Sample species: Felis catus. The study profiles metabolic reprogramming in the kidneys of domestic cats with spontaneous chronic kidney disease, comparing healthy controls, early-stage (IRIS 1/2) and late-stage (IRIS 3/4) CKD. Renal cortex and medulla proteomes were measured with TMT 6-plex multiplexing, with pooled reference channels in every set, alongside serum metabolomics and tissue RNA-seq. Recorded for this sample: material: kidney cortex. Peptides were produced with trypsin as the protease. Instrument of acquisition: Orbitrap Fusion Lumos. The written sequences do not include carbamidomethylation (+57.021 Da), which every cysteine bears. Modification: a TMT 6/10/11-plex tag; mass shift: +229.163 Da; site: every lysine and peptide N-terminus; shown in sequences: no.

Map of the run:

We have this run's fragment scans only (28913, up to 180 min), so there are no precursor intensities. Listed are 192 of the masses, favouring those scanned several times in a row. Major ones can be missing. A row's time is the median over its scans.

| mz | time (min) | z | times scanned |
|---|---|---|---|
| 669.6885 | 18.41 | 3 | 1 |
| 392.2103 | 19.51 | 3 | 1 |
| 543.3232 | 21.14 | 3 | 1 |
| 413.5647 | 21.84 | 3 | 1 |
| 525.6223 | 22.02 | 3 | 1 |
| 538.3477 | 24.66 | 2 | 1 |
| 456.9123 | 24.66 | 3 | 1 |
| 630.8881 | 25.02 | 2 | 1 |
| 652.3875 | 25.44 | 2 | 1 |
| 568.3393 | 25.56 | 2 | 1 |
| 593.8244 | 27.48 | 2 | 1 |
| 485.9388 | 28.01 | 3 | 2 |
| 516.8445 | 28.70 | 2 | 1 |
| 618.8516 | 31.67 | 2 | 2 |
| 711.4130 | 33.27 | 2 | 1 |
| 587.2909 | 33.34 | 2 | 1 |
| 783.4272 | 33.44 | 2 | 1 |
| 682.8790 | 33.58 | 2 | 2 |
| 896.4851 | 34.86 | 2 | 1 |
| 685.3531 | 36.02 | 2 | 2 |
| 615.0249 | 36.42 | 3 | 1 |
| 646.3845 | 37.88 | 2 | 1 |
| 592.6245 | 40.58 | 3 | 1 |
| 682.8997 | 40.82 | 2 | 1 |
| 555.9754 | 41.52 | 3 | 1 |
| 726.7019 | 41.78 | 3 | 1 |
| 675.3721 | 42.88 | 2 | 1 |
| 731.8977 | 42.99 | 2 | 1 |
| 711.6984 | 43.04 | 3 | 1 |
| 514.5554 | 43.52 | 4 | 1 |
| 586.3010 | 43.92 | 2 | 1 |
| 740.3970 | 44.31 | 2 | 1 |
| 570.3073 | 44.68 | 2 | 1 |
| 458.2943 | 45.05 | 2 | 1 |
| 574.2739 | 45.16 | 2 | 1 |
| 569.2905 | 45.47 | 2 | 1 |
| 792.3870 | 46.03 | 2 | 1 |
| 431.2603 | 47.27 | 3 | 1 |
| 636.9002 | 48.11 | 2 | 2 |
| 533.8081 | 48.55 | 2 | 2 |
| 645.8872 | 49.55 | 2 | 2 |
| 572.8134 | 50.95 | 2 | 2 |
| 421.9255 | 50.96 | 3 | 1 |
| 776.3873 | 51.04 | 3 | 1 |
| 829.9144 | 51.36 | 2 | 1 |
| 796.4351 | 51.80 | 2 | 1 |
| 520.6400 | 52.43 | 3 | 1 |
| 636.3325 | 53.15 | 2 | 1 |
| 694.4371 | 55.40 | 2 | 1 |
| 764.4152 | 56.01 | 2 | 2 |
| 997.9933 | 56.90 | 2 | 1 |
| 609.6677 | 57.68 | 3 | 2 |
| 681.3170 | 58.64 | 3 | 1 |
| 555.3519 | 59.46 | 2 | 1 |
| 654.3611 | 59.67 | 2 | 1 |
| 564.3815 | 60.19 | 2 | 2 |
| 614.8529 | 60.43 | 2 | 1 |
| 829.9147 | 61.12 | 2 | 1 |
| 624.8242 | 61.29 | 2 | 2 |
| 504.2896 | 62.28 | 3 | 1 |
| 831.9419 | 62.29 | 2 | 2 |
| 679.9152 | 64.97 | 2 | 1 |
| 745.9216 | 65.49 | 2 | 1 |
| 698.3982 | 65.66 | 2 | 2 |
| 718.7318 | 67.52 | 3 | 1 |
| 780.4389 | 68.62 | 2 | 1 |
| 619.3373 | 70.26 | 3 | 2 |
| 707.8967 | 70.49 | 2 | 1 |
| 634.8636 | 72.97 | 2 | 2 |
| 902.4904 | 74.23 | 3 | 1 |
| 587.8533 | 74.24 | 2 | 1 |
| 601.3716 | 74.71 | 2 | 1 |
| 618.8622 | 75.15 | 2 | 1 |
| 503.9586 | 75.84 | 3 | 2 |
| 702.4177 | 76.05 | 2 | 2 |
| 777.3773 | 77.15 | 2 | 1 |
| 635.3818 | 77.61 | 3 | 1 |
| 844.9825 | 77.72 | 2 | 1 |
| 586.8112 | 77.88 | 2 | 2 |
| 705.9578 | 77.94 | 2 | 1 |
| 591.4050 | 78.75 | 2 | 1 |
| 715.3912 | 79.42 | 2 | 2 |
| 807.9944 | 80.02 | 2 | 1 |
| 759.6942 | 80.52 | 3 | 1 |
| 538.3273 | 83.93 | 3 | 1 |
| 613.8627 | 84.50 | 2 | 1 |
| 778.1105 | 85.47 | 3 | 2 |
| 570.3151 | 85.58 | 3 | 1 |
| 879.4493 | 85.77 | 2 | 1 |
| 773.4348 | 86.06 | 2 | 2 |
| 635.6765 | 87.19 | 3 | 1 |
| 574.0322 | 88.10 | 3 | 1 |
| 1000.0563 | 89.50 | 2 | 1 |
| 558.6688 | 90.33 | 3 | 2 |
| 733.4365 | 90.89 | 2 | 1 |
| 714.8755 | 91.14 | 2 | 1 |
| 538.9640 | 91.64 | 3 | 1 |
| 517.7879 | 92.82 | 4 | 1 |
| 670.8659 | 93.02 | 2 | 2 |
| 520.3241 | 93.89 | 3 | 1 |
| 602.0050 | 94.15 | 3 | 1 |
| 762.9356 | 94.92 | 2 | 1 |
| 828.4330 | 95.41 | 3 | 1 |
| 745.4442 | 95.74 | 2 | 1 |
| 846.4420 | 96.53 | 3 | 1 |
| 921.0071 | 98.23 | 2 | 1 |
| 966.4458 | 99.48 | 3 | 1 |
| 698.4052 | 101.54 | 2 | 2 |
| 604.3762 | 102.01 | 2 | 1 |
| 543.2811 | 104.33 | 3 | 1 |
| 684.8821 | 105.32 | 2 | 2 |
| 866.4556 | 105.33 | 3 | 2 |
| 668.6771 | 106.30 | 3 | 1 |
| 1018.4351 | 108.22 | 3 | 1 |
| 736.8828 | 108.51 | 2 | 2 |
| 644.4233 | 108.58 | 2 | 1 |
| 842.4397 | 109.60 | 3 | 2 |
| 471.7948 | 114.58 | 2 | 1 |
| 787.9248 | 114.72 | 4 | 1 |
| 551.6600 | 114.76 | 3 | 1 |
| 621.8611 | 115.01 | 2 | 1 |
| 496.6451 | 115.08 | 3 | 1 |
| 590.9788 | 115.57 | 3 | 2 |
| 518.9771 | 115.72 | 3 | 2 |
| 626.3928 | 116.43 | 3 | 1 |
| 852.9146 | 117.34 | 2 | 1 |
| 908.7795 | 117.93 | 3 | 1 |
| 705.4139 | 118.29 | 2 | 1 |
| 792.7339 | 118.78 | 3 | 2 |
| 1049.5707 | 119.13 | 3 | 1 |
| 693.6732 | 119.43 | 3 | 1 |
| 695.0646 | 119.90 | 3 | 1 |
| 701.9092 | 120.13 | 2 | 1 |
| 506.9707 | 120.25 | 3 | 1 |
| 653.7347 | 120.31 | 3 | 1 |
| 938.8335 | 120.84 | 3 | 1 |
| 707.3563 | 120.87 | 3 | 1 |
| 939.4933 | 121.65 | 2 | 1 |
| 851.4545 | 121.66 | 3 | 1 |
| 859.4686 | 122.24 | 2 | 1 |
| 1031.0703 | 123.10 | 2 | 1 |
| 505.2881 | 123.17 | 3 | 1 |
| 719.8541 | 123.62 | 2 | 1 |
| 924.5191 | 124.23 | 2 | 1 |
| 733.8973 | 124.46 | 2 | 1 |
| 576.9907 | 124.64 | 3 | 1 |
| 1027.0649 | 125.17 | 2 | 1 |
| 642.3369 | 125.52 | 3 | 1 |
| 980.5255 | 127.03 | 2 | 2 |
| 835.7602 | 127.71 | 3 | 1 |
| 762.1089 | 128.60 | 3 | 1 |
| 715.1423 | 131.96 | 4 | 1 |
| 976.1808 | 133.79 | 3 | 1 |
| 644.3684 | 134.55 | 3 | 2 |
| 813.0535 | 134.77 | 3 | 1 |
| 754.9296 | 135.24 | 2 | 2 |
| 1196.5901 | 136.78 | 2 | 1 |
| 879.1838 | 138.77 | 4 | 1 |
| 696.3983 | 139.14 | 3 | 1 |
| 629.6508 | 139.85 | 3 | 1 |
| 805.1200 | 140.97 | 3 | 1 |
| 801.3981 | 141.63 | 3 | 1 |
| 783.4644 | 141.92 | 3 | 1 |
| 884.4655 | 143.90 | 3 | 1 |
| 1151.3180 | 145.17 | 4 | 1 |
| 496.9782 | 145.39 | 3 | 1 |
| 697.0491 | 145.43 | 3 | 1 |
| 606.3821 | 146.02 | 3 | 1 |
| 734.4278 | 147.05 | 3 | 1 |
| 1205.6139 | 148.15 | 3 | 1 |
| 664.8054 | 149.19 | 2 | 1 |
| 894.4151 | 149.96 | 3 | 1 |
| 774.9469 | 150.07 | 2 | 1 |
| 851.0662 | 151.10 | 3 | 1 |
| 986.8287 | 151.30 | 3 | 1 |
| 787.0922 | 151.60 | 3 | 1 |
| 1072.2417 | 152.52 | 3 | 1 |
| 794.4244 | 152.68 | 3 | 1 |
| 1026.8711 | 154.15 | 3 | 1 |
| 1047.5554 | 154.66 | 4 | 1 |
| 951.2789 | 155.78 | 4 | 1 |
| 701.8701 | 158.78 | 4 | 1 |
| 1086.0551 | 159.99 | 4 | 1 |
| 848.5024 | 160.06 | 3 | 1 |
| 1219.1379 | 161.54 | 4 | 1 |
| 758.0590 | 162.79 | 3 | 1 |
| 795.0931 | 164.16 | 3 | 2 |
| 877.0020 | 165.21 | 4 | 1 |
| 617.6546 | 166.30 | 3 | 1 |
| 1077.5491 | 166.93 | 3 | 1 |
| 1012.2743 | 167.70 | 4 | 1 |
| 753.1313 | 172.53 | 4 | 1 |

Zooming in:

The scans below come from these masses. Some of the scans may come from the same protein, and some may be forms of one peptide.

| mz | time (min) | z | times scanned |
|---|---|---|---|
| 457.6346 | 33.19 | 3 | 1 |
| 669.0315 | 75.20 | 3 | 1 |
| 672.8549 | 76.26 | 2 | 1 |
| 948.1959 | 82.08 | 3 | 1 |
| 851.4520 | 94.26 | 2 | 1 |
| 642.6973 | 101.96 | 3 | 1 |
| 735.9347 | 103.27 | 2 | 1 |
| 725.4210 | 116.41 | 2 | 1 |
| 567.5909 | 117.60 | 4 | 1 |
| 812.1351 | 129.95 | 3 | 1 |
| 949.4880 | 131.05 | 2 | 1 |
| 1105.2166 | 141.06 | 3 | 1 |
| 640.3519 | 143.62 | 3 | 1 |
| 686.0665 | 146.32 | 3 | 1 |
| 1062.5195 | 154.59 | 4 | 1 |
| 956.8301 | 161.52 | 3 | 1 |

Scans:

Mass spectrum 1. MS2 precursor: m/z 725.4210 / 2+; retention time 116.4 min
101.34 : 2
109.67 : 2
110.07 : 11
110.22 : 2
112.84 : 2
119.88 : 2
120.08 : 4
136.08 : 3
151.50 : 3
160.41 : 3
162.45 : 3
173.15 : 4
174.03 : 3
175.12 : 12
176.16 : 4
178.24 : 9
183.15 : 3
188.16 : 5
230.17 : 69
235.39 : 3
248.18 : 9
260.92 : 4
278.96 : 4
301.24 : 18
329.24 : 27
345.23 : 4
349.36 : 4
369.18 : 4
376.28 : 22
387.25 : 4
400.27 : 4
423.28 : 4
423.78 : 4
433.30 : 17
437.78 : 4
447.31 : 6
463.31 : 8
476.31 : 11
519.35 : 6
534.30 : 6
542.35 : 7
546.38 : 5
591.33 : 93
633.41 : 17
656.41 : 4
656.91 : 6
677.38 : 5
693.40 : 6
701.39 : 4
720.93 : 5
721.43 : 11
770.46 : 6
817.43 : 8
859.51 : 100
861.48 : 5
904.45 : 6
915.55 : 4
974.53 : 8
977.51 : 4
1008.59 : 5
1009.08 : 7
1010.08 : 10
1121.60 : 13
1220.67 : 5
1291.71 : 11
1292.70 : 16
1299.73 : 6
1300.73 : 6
Explained peaks:
- y1, 376.28
- y2, 433.30
- y3, 546.38
- y4, 633.41
- y6, 859.51
- y7, 974.53
- y8, 1121.60
- b1, 329.24
- b2, 476.31
- b3, 591.33
- b5, 817.43
- b6, 904.45
- a1, 301.24
- imm F, 120.08
- cleaved tag, 230.17
Call: VFDPESLGK
Certainty: 99%
Other candidates: nothing close
Protein: Aspartoacylase (ASPA, A0ABI7ZW34)

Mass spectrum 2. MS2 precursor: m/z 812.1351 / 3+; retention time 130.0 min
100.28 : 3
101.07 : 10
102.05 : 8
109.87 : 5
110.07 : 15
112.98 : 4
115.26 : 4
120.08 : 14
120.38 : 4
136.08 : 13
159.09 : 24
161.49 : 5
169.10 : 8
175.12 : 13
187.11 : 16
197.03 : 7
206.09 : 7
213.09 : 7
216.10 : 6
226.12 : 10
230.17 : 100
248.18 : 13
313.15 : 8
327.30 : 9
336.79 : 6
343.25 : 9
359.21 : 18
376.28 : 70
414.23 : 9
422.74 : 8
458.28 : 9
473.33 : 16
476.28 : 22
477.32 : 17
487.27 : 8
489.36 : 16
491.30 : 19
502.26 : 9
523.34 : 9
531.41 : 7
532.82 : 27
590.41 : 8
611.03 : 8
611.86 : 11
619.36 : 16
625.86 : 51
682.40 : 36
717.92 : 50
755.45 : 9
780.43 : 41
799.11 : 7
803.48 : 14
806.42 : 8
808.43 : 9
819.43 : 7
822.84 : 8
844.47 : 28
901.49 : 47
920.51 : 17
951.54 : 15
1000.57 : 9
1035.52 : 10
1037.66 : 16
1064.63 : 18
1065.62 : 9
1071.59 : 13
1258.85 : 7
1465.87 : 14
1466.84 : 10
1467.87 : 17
Explained peaks:
- y1, 376.28
- y2, 491.30
- y3, 619.36
- y5, 844.47
- y5^2+, 422.74
- y6, 901.49
- y7, 1000.57
- y8, 1071.59
- b6, 951.54
- b6^2+, 476.28
- b7, 1064.63
- b7^2+, 532.82
- b8^2+, 625.86
- b9^2+, 682.40
- b10^2+, 717.92
- y5-NH3^2+, 414.23
- internal PQ, 226.12
- imm Q, 101.07
- imm E, 102.05
- imm W, 159.09
- cleaved tag, 230.17
Call: RIPEPELWLAVGPQQDK
Certainty: 99%
Other candidates: nothing close
Protein: Fucose kinase (FCSK, A0ABI7WAI7)

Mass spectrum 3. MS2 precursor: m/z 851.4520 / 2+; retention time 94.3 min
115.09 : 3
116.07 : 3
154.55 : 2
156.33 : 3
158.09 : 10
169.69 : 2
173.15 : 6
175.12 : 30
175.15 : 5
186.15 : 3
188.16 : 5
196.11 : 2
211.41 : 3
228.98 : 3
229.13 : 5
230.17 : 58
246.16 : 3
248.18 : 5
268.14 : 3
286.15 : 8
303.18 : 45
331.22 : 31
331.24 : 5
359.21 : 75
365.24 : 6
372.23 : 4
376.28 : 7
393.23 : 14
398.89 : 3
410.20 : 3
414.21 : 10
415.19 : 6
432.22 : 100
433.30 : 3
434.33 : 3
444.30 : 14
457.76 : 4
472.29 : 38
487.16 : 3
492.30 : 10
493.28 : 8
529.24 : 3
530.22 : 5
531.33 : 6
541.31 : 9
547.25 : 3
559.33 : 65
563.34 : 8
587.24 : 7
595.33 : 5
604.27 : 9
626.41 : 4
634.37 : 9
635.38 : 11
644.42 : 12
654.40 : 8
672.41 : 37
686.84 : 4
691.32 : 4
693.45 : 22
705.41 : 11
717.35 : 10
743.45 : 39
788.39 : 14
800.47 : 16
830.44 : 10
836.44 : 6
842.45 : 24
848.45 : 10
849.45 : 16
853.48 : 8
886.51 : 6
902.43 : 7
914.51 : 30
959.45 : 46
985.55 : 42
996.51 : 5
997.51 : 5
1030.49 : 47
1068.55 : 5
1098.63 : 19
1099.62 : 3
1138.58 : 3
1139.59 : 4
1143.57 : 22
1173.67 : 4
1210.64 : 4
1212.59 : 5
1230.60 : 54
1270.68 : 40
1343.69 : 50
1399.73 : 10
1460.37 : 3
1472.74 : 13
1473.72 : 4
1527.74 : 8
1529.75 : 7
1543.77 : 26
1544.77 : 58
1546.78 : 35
Explained peaks:
- y1, 175.12
- y2, 246.16
- y3, 303.18
- y4, 432.22
- y5, 547.25
- y6, 604.27
- y7, 717.35
- y8, 788.39
- y9, 902.43
- y10, 959.45
- y11, 1030.49
- y12, 1143.57
- y13, 1230.60
- y14, 1343.69
- b1, 359.21
- b2, 472.29
- b3, 559.33
- b4, 672.41
- b5, 743.45
- b6, 800.47
- b7, 914.51
- b8, 985.55
- b9, 1098.63
- b11, 1270.68
- b12, 1399.73
- y1-NH3, 158.09
- y2-NH3, 229.13
- y3-NH3, 286.15
- y4-H2O, 414.21
- y4-NH3, 415.19
- y5-H2O, 529.24
- y5-NH3, 530.22
- y6-NH3, 587.24
- y13-H2O, 1212.59
- b3-H2O, 541.31
- b4-H2O, 654.40
- a1, 331.22
- a2, 444.30
- a3, 531.33
- a4, 644.42
- a7, 886.51
- p-H2O^2+, 842.45
- cleaved tag, 230.17
Call: ELSLAGNALGDEGAR
Certainty: 99%
Other candidates: nothing close
Protein: Ribonuclease inhibitor (RNH1, A0ABI7W5Q9)

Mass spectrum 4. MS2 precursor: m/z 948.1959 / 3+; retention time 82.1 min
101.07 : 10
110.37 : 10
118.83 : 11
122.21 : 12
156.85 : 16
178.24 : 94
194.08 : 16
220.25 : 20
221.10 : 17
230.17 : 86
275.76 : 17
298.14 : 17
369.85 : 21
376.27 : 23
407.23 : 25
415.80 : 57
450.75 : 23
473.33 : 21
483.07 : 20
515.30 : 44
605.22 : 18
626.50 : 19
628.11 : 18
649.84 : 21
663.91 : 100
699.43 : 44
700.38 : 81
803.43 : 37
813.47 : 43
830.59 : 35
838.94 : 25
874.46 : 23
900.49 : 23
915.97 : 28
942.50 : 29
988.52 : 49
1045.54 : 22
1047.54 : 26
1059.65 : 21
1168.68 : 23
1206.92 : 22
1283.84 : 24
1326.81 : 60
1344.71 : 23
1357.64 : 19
Explained peaks:
- y1, 376.27
- y2, 473.33
- y3, 830.59
- y3^2+, 415.80
- y5, 1059.65
- y8, 1326.81
- y8^2+, 663.91
- y9^2+, 699.43
- b3, 515.30
- b5, 700.38
- b6, 813.47
- b7, 900.49
- internal EAP, 298.14
- imm Q, 101.07
- cleaved tag, 230.17
Call: VADGQISTEVSEAPVANDKPK
Certainty: 99%
Other candidates: nothing close
Protein: Transporter (SLC6A1, A0ABI7WQR7)

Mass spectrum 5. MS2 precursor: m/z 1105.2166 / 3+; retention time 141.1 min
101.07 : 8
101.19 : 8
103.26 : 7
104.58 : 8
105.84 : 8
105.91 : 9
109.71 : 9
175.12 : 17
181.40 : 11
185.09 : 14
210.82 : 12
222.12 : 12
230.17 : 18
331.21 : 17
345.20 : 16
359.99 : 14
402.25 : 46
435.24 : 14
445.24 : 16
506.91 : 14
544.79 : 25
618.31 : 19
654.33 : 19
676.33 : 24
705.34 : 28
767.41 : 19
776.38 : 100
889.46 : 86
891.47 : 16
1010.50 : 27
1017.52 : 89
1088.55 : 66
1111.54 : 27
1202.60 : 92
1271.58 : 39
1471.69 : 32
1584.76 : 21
Explained peaks:
- y1, 175.12
- y3, 331.21
- y4, 402.25
- y6, 654.33
- y7, 767.41
- y9, 1010.50
- y10, 1111.54
- y11, 1271.58
- y13, 1471.69
- b1, 345.20
- b3, 618.31
- b4, 705.34
- b5, 776.38
- b6, 889.46
- b7, 1017.52
- b8, 1088.55
- b9, 1202.60
- internal PS, 185.09
- imm Q, 101.07
- cleaved tag, 230.17
Call: DICSALQANPSLTELSLCTNELHDAGVR
Certainty: 99%
Other candidates: nothing close
Protein: Ribonuclease inhibitor (RNH1, A0ABI7W5Q9)

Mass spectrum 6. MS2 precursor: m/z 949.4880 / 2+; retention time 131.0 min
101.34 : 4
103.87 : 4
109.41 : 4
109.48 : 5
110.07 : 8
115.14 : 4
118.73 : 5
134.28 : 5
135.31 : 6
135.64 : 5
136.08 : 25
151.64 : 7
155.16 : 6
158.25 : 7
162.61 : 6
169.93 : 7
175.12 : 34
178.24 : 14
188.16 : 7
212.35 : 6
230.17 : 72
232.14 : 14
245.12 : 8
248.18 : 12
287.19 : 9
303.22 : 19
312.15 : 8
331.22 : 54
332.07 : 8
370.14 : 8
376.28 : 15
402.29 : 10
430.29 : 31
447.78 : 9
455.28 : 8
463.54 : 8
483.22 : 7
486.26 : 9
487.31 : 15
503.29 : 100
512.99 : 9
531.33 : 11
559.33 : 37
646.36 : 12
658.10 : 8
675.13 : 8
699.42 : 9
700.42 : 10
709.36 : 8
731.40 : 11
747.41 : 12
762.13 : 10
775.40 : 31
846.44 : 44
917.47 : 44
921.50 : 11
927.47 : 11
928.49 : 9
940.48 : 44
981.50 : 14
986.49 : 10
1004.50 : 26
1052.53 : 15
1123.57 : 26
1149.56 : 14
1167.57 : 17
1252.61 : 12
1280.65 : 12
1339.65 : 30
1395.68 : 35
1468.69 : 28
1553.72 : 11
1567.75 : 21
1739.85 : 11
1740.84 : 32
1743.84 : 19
Explained peaks:
- y1, 175.12
- y4, 503.29
- y6, 731.40
- y8, 981.50
- y9, 1052.53
- y10, 1123.57
- y11, 1252.61
- y12, 1339.65
- y13, 1468.69
- y14, 1567.75
- b1, 331.22
- b2, 430.29
- b3, 559.33
- b4, 646.36
- b5, 775.40
- b6, 846.44
- b7, 917.47
- b8, 1004.50
- b9, 1167.57
- b10, 1280.65
- b11, 1395.68
- y2-NH3, 245.12
- y4-NH3, 486.26
- b8-H2O, 986.49
- b9-H2O, 1149.56
- a1, 303.22
- a2, 402.29
- a3, 531.33
- a5, 747.41
- p-H2O^2+, 940.48
- imm Y, 136.08
- cleaved tag, 230.17
Call: TVESEAASYLDQISR
Certainty: 99%
Other candidates: nothing close
Protein: Proteasome activator complex subunit 3 (PSME3, A0ABI7X7V5)

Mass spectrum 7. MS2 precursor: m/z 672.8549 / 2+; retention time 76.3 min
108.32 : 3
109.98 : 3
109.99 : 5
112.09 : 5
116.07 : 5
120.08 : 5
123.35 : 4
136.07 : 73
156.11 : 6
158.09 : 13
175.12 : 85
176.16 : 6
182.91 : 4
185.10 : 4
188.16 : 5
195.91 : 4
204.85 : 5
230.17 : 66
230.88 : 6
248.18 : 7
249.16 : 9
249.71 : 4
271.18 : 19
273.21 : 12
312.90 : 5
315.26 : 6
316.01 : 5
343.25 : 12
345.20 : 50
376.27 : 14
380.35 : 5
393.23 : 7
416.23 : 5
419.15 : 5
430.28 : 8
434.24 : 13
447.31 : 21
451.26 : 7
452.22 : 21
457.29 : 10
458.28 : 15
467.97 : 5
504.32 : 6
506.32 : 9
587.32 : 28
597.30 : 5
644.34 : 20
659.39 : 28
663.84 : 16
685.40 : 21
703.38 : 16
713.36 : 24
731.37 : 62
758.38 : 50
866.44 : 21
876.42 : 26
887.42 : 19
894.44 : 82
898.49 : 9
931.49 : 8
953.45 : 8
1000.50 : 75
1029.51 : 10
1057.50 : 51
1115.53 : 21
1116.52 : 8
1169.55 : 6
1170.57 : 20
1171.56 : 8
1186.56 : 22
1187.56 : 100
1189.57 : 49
Explained peaks:
- y1, 175.12
- y3, 451.26
- y6, 758.38
- y7, 887.42
- y8, 1000.50
- b1, 345.20
- b2, 458.28
- b3, 587.32
- b4, 644.34
- b5, 731.37
- b6, 894.44
- b7, 1057.50
- y1-NH3, 158.09
- y2-NH3, 271.18
- y3-NH3, 434.24
- y4-NH3, 597.30
- b5-H2O, 713.36
- b6-H2O, 876.42
- a2, 430.28
- a5, 703.38
- a6, 866.44
- a7, 1029.51
- p-H2O^2+, 663.84
- imm R-NH3, 112.09
- imm Y, 136.07
- cleaved tag, 230.17
Call: DLEGSYYLR
Certainty: 99%
Other candidates: nothing close
Protein: Dimethylglycine dehydrogenase (DMGDH, A0ABI7YBQ1)

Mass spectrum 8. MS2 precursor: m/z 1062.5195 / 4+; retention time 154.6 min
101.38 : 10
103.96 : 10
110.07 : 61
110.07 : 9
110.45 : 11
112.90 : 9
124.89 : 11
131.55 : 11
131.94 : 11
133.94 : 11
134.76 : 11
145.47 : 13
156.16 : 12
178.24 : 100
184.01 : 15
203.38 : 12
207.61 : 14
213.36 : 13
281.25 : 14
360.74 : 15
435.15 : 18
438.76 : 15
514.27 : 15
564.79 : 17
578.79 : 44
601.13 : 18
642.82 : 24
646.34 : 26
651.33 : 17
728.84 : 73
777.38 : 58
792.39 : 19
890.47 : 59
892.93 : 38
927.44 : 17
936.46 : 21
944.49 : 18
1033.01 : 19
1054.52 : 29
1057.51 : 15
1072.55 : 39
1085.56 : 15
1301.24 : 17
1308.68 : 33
Explained peaks:
- y8, 944.49
- y9, 1072.55
- y11, 1308.68
- b4, 646.34
- b5, 777.38
- b6, 890.47
- b7^2+, 514.27
- b8^2+, 578.79
- b9^2+, 642.82
- b11^2+, 728.84
- imm H, 110.07
Call: DLGMMIHEQGDVIDSIEANVENAEVHVQQANQQLSR
Certainty: 90%
Other candidates: nothing close
Protein: Syntaxin-7 (STX7, A0ABI7XLM4)

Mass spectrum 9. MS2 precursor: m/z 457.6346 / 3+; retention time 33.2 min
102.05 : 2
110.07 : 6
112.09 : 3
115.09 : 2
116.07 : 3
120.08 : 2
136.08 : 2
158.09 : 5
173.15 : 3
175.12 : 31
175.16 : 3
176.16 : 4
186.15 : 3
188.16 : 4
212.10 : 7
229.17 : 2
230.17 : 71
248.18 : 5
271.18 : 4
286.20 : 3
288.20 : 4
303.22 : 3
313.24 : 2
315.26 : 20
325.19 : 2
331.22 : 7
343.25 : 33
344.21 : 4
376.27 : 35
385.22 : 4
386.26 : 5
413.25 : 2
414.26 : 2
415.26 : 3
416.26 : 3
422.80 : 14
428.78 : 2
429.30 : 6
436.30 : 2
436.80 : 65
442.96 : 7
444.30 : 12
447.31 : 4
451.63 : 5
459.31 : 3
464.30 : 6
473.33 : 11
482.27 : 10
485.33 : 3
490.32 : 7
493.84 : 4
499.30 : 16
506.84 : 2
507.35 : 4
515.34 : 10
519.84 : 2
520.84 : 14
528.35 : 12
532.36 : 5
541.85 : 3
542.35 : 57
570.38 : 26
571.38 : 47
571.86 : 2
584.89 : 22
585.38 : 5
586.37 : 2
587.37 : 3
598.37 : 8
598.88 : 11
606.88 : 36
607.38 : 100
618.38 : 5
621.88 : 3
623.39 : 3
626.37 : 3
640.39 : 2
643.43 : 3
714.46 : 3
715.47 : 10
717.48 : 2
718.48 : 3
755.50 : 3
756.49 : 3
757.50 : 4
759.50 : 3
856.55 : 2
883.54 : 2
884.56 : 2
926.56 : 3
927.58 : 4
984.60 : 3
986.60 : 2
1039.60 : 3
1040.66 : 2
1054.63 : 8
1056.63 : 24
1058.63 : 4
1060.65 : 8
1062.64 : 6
Explained peaks:
- y1, 175.12
- y2, 288.20
- y4, 499.30
- y5, 856.55
- y5^2+, 428.78
- y6^2+, 464.30
- y7^2+, 520.84
- b1, 331.22
- b2, 444.30
- b3, 515.34
- b4^2+, 436.80
- b5^2+, 485.33
- b6^2+, 542.35
- y1-NH3, 158.09
- y2-NH3, 271.18
- y3-NH3, 385.22
- y4-NH3, 482.27
- a1, 303.22
- p-H2O^3+, 451.63
- internal PNI, 325.19
- internal AKPN, 640.39
- imm R-NH3, 112.09
- cleaved tag, 230.17
Call: TLAKPNIR
Certainty: 99%
Other candidates: nothing close
Protein: Trifunctional enzyme subunit beta, mitochondrial (HADHB, A0ABI7XL76)

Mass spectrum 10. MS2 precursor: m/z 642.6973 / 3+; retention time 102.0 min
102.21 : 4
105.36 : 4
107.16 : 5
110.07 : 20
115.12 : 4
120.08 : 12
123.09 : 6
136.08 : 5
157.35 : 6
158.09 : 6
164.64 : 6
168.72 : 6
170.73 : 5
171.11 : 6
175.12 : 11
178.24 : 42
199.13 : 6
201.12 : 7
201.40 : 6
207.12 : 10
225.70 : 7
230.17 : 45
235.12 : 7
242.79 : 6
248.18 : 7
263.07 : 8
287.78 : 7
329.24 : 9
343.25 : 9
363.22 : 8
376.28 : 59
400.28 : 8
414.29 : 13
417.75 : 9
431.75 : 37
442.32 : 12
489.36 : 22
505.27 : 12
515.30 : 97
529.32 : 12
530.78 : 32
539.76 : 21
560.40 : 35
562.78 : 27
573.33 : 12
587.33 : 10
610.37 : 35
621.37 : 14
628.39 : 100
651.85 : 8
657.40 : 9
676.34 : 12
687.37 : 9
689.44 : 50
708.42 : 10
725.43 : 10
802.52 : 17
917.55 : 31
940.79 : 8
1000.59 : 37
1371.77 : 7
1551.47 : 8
Explained peaks:
- y1, 376.28
- y2, 489.36
- y3, 560.40
- y4, 689.44
- y5, 802.52
- y6, 917.55
- b2, 400.28
- b3, 515.30
- b4, 628.39
- b5, 725.43
- b6^2+, 431.75
- b7^2+, 505.27
- b8^2+, 562.78
- y7-CH4SO, 1000.59
- b4-H2O, 610.37
- p-CH4SO^3+, 621.37
- internal PH-CO, 207.12
- internal PH, 235.12
- internal M[Oxidation]D, 263.07
- imm H, 110.07
- cleaved tag, 230.17
Call: AVDIPHM[Oxidation]DIEALK
Certainty: 99%
Other candidates: nothing close
Protein: Ribosomal protein (RPL10A, A0ABI8AAZ4)

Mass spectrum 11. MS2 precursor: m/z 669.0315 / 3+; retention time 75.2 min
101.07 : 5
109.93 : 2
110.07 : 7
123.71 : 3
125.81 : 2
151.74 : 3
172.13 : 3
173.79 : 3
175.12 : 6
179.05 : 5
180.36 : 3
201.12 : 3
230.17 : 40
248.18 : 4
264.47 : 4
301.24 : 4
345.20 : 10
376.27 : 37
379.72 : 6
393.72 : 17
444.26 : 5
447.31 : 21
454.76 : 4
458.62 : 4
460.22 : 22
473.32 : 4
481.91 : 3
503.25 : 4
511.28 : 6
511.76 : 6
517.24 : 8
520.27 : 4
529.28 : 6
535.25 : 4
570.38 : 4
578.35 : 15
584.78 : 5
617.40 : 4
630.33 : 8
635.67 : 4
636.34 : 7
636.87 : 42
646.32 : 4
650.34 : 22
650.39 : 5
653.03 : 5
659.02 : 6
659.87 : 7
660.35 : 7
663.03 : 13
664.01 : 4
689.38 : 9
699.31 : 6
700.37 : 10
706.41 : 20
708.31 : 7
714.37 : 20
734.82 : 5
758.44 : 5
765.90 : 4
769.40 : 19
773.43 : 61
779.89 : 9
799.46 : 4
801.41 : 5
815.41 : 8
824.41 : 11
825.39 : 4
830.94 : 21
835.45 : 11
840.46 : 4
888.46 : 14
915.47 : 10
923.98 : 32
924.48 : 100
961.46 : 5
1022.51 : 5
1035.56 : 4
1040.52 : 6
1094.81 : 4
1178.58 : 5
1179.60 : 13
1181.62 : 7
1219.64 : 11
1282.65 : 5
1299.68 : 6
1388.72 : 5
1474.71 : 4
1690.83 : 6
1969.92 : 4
Explained peaks:
- y1, 376.27
- y2, 447.31
- y3, 578.35
- y4, 706.41
- y5, 835.45
- y7, 1035.56
- y9, 1219.64
- y12^2+, 773.43
- y13^2+, 830.94
- b1, 345.20
- b2, 460.22
- b3, 517.24
- b4, 630.33
- b5^2+, 393.72
- b8^2+, 529.28
- b10, 1299.68
- b10^2+, 650.34
- b11^2+, 714.37
- b12^2+, 779.89
- b13^2+, 815.41
- y4-NH3, 689.38
- b5-NH3, 769.40
- b8-NH3, 1040.52
- b8-H2O^2+, 520.27
- b10-NH3, 1282.65
- p-H2O^3+, 663.03
- internal SL, 201.12
- imm Q, 101.07
- cleaved tag, 230.17
Call: DN[Deamidated]GIRPSSLEQMAK
Certainty: 99%
Other candidates: nothing close
Protein: Trifunctional enzyme subunit beta, mitochondrial (HADHB, A0ABI7XL76)

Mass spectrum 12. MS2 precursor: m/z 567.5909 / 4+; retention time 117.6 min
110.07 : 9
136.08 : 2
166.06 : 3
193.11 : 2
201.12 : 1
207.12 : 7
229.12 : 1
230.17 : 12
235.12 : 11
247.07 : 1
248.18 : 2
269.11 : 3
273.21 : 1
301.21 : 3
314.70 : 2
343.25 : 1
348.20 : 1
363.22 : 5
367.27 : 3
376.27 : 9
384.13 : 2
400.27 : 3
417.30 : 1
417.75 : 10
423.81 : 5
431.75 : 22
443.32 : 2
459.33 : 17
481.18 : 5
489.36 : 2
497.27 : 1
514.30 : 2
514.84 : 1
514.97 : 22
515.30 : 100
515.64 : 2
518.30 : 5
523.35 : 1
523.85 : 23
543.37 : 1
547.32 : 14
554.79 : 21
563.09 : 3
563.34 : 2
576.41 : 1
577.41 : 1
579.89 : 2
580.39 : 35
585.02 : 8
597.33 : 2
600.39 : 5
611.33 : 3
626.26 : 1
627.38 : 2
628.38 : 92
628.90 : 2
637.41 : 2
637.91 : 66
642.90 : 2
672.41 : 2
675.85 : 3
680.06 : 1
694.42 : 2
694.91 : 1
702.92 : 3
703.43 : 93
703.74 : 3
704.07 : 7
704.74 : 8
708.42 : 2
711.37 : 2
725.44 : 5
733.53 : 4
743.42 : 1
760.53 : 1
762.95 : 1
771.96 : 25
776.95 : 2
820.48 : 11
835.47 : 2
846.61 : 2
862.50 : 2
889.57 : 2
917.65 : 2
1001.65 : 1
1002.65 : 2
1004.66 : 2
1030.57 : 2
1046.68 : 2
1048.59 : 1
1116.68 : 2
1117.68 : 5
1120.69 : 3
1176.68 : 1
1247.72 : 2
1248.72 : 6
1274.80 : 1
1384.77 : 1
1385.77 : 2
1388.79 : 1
Compared with scan 10, the neutral mass is about 341.26 Da heavier. Recurring here: scan 10's b2, b3, b4, b5, b6^2+ and y1.
Explained peaks:
- y1, 376.27
- y2, 733.53
- y2^2+, 367.27
- y3, 846.61
- y3^2+, 423.81
- y4, 917.65
- y4^2+, 459.33
- y5^2+, 523.85
- y6^2+, 580.39
- y7, 1274.80
- y7^2+, 637.91
- y8^2+, 703.43
- y9^2+, 771.96
- y9^3+, 514.97
- y10^2+, 820.48
- y10^3+, 547.32
- y11^3+, 585.02
- b1, 301.21
- b2, 400.27
- b3, 515.30
- b4, 628.38
- b5, 725.44
- b6, 862.50
- b6^2+, 431.75
- b7^2+, 497.27
- b8^2+, 554.79
- b9^2+, 611.33
- b10^2+, 675.85
- b11^2+, 711.37
- y5-H2O^2+, 514.84
- y7-H2O^2+, 628.90
- y8-H2O^2+, 694.42
- y8-NH3^2+, 694.91
- y9-H2O^2+, 762.95
- a1, 273.21
- a4, 600.39
- p-H2O^4+, 563.09
- p-NH3^4+, 563.34
- internal DI-CO, 201.12
- internal PH-CO, 207.12
- internal DI, 229.12
- internal PH, 235.12
- internal MD, 247.07
- internal HM, 269.11
- internal IPH, 348.20
- internal HMD, 384.13
- internal PHMD, 481.18
- imm H, 110.07
- cleaved tag, 230.17
Call: AVDIPHMDIEALKK
Certainty: 99%
Other candidates: nothing close
Protein: Ribosomal protein (RPL10A, A0ABI8AAZ4)

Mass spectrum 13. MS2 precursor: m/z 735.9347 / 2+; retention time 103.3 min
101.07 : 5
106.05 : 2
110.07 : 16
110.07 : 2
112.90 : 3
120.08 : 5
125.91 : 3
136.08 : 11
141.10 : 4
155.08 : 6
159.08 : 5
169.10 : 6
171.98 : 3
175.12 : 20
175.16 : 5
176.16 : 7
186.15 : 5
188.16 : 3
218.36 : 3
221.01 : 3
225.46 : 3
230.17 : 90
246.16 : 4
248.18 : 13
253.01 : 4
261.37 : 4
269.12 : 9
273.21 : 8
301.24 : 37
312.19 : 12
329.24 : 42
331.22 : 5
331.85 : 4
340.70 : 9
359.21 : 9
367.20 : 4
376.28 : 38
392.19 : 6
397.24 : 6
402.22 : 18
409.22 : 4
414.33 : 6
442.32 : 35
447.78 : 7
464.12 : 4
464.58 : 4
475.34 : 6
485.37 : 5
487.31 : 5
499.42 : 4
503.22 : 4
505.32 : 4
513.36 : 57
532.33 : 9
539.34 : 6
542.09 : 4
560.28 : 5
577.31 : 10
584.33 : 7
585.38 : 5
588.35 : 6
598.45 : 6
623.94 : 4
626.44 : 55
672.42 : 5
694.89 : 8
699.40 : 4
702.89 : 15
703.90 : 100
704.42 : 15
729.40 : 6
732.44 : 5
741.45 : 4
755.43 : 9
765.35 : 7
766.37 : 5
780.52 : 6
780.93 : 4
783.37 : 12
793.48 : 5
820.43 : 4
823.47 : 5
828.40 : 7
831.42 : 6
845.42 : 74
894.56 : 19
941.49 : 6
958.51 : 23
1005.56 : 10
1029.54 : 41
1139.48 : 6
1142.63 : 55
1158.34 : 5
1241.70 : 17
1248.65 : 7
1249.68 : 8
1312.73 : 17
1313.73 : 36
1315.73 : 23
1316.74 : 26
Explained peaks:
- y1, 175.12
- y2, 246.16
- y3, 409.22
- y5, 577.31
- y8, 845.42
- y9, 958.51
- y10, 1029.54
- y11, 1142.63
- b1, 329.24
- b2, 442.32
- b3, 513.36
- b4, 626.44
- b6, 780.52
- b7, 894.56
- y3-NH3, 392.19
- y5-NH3, 560.28
- y8-NH3, 828.40
- y9-NH3, 941.49
- a1, 301.24
- a2, 414.33
- a3, 485.37
- a4, 598.45
- internal PA-CO, 141.10
- internal PG, 155.08
- internal PA, 169.10
- internal PGN, 269.12
- imm Y, 136.08
- cleaved tag, 230.17
Call: VIALPGNPAYAR
Certainty: 99%
Other candidates: nothing close
Protein: Fucose kinase (FCSK, A0ABI7WAI7)

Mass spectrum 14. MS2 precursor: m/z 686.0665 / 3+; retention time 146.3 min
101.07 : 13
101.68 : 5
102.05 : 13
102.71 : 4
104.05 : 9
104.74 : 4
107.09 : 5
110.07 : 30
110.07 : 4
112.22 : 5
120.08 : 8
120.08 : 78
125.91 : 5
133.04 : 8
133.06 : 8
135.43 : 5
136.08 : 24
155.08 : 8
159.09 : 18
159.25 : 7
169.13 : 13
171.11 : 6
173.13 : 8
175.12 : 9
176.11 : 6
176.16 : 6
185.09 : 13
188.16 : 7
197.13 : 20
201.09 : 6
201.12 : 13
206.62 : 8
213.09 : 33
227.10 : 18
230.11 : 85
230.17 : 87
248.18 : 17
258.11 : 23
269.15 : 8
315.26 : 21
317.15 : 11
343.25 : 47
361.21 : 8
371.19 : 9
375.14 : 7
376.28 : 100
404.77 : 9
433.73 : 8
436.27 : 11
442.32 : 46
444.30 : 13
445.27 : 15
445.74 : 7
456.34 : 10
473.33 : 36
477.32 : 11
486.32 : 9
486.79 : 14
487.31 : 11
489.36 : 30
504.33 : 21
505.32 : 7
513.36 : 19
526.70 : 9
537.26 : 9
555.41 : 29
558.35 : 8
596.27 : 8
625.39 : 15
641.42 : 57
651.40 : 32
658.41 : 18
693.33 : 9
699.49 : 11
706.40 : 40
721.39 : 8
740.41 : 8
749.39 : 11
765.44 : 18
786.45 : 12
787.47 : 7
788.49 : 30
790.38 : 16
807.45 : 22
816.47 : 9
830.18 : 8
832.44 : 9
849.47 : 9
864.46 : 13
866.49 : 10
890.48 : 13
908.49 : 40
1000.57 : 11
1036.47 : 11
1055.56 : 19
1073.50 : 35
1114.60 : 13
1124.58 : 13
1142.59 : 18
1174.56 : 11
Explained peaks:
- y1, 376.28
- y2, 504.33
- y3, 651.40
- y4, 765.44
- y5, 866.49
- b1, 343.25
- b2, 442.32
- b3, 513.36
- b4, 641.42
- b5, 788.49
- y2-H2O, 486.32
- y2-NH3, 487.31
- y5-NH3, 849.47
- a1, 315.26
- imm Q, 101.07
- imm F, 120.08
- cleaved tag, 230.17
Call: LVAQFTTSLTNFQK
Certainty: 99%
Other candidates: nothing close
Protein: Syntaxin-7 (STX7, A0ABI7XLM4)

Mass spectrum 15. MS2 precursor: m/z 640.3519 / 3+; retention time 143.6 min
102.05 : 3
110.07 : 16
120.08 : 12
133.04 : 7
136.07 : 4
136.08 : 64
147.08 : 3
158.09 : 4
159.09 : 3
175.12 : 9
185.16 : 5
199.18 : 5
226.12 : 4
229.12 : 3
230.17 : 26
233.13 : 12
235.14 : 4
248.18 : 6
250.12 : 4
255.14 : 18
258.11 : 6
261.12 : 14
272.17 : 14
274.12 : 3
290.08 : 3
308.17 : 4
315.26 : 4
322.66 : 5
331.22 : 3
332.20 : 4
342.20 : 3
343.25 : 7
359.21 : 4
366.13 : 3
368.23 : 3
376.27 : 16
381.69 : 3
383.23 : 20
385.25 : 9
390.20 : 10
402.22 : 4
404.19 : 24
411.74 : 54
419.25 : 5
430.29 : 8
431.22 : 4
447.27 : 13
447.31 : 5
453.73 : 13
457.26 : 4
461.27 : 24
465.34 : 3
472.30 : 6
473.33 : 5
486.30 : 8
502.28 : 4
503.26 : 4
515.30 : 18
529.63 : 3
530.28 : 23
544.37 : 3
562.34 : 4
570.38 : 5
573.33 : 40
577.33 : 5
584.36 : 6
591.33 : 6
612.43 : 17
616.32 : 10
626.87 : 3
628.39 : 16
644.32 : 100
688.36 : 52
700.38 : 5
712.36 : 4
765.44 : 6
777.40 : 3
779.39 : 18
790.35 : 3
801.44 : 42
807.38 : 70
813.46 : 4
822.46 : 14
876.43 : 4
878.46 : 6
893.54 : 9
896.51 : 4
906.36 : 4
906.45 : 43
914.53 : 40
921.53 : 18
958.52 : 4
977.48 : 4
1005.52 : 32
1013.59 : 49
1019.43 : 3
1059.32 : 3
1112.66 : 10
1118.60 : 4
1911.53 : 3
Explained peaks:
- y1, 175.12
- y2, 272.17
- y3, 385.25
- y4, 486.30
- y5, 573.33
- y6, 688.36
- y7, 801.44
- y8, 914.53
- y9, 1013.59
- y10, 1112.66
- b2, 402.22
- b3, 530.28
- b4, 644.32
- b5, 807.38
- b6, 906.45
- b7, 1005.52
- b8, 1118.60
- y1-NH3, 158.09
- y2-NH3, 255.14
- y3-NH3, 368.23
- y4-NH3^2+, 235.14
- y8-H2O, 896.51
- b5-NH3, 790.35
- a3, 502.28
- a4, 616.32
- a5, 779.39
- a6, 878.46
- internal LD, 229.12
- internal LLD, 342.20
- imm Y, 136.08
- cleaved tag, 230.17
Call: DGQNYVVLLDSTLPR
Certainty: 99%
Other candidates: nothing close
Protein: Prealbumin-like fold domain-containing protein (A0ABI7XG29)

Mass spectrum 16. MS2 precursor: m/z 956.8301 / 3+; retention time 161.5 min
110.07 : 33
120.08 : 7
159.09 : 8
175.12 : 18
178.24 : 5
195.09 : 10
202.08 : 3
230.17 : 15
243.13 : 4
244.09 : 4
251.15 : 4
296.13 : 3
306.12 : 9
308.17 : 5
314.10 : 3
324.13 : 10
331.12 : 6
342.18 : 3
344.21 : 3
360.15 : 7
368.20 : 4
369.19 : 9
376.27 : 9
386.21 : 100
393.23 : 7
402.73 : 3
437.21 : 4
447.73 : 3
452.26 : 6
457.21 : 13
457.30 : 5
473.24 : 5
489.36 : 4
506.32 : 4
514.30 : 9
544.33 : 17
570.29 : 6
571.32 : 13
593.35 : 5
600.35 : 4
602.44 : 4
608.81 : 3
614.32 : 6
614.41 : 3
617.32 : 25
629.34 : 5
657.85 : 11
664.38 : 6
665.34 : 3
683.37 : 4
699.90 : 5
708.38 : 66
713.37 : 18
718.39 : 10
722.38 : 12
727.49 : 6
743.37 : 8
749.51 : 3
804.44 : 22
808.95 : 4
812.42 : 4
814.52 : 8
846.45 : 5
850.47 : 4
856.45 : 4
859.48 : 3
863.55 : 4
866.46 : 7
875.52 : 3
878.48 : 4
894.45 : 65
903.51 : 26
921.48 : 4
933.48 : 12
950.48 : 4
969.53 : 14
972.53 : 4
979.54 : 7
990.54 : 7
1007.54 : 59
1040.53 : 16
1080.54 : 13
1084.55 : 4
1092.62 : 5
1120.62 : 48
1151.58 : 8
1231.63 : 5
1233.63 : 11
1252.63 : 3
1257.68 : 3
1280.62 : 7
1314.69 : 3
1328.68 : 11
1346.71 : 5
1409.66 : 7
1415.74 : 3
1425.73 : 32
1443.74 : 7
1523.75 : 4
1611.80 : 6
Explained peaks:
- y1, 175.12
- y3, 386.21
- y5, 614.32
- y6, 743.37
- y7, 856.45
- y8, 969.53
- y9, 1084.55
- y10, 1231.63
- y11, 1328.68
- y12, 1425.73
- y12^2+, 713.37
- y14, 1611.80
- b1, 393.23
- b2, 506.32
- b3, 593.35
- b4, 708.38
- b5, 894.45
- b6, 1007.54
- b7, 1120.62
- b8, 1257.68
- b8^2+, 629.34
- b9, 1314.69
- b9^2+, 657.85
- b10, 1443.74
- b10^2+, 722.38
- b14^2+, 950.48
- y3-H2O, 368.20
- y3-NH3, 369.19
- a5, 866.46
- a6, 979.54
- a7, 1092.62
- a10, 1415.74
- internal HG, 195.09
- internal IE, 243.13
- internal LH, 251.15
- internal HGE-H2O, 306.12
- internal LHG, 308.17
- internal HGE, 324.13
- internal PPF, 342.18
- internal PFD, 360.15
- internal LHGE, 437.21
- internal PPFD, 457.21
- internal PFDL, 473.24
- internal PPFDL, 570.29
- internal PPFDLI, 683.37
- imm H, 110.07
- imm F, 120.08
- imm W, 159.09
- cleaved tag, 230.17
Call: YLSDWILHGEPPFDLIELDPNR
Certainty: 99%
Other candidates: nothing close
Protein: Dimethylglycine dehydrogenase (DMGDH, A0ABI7YBQ1)

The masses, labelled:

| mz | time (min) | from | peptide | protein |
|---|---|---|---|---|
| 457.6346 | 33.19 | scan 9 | TLAKPNIR | HADHB |
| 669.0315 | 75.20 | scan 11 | DN[Deamidated]GIRPSSLEQMAK | HADHB |
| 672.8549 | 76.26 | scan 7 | DLEGSYYLR | DMGDH |
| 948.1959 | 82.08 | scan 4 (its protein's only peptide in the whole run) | VADGQISTEVSEAPVANDKPK | SLC6A1 (rests on one peptide) |
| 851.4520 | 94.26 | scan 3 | ELSLAGNALGDEGAR | RNH1 |
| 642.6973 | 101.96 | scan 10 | AVDIPHM[Oxidation]DIEALK | RPL10A |
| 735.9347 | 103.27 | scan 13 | VIALPGNPAYAR | FCSK |
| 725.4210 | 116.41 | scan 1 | VFDPESLGK | ASPA |
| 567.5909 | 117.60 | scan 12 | AVDIPHMDIEALKK | RPL10A |
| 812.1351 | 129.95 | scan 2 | RIPEPELWLAVGPQQDK | FCSK |
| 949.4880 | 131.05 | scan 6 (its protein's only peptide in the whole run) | TVESEAASYLDQISR | PSME3 (rests on one peptide) |
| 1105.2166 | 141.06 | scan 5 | DICSALQANPSLTELSLCTNELHDAGVR | RNH1 |
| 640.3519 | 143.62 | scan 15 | DGQNYVVLLDSTLPR | Prealbumin-like fold domain-containing protein (A0ABI7XG29) |
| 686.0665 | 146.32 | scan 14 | LVAQFTTSLTNFQK | STX7 |
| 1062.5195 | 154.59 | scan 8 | DLGMMIHEQGDVIDSIEANVENAEVHVQQANQQLSR | STX7 |
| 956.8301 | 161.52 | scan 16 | YLSDWILHGEPPFDLIELDPNR | DMGDH |

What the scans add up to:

- Scans 2 and 13: 2 peptides of Fucose kinase (FCSK, A0ABI7WAI7). These scans cover residues 192-203 and 773-789 of its 1098 residues.
- Scans 3 and 5: 2 peptides of Ribonuclease inhibitor (RNH1, A0ABI7W5Q9). These scans cover residues 85-112 and 326-340 of its 499 residues.
- Scans 7 and 16: 2 peptides of Dimethylglycine dehydrogenase (DMGDH, A0ABI7YBQ1). These scans cover residues 291-299 and 408-429 of its 864 residues.
- Scans 8 and 14: 2 peptides of Syntaxin-7 (STX7, A0ABI7XLM4). These scans cover residues 93-106 and 191-226 of its 261 residues.
- Scans 9 and 11: 2 peptides of Trifunctional enzyme subunit beta, mitochondrial (HADHB, A0ABI7XL76). These scans cover residues 80-87 and 313-326 of its 509 residues.
- Scans 10 and 12: 2 peptides of Ribosomal protein (RPL10A, A0ABI8AAZ4). These scans cover residues 52-65 of its 190 residues.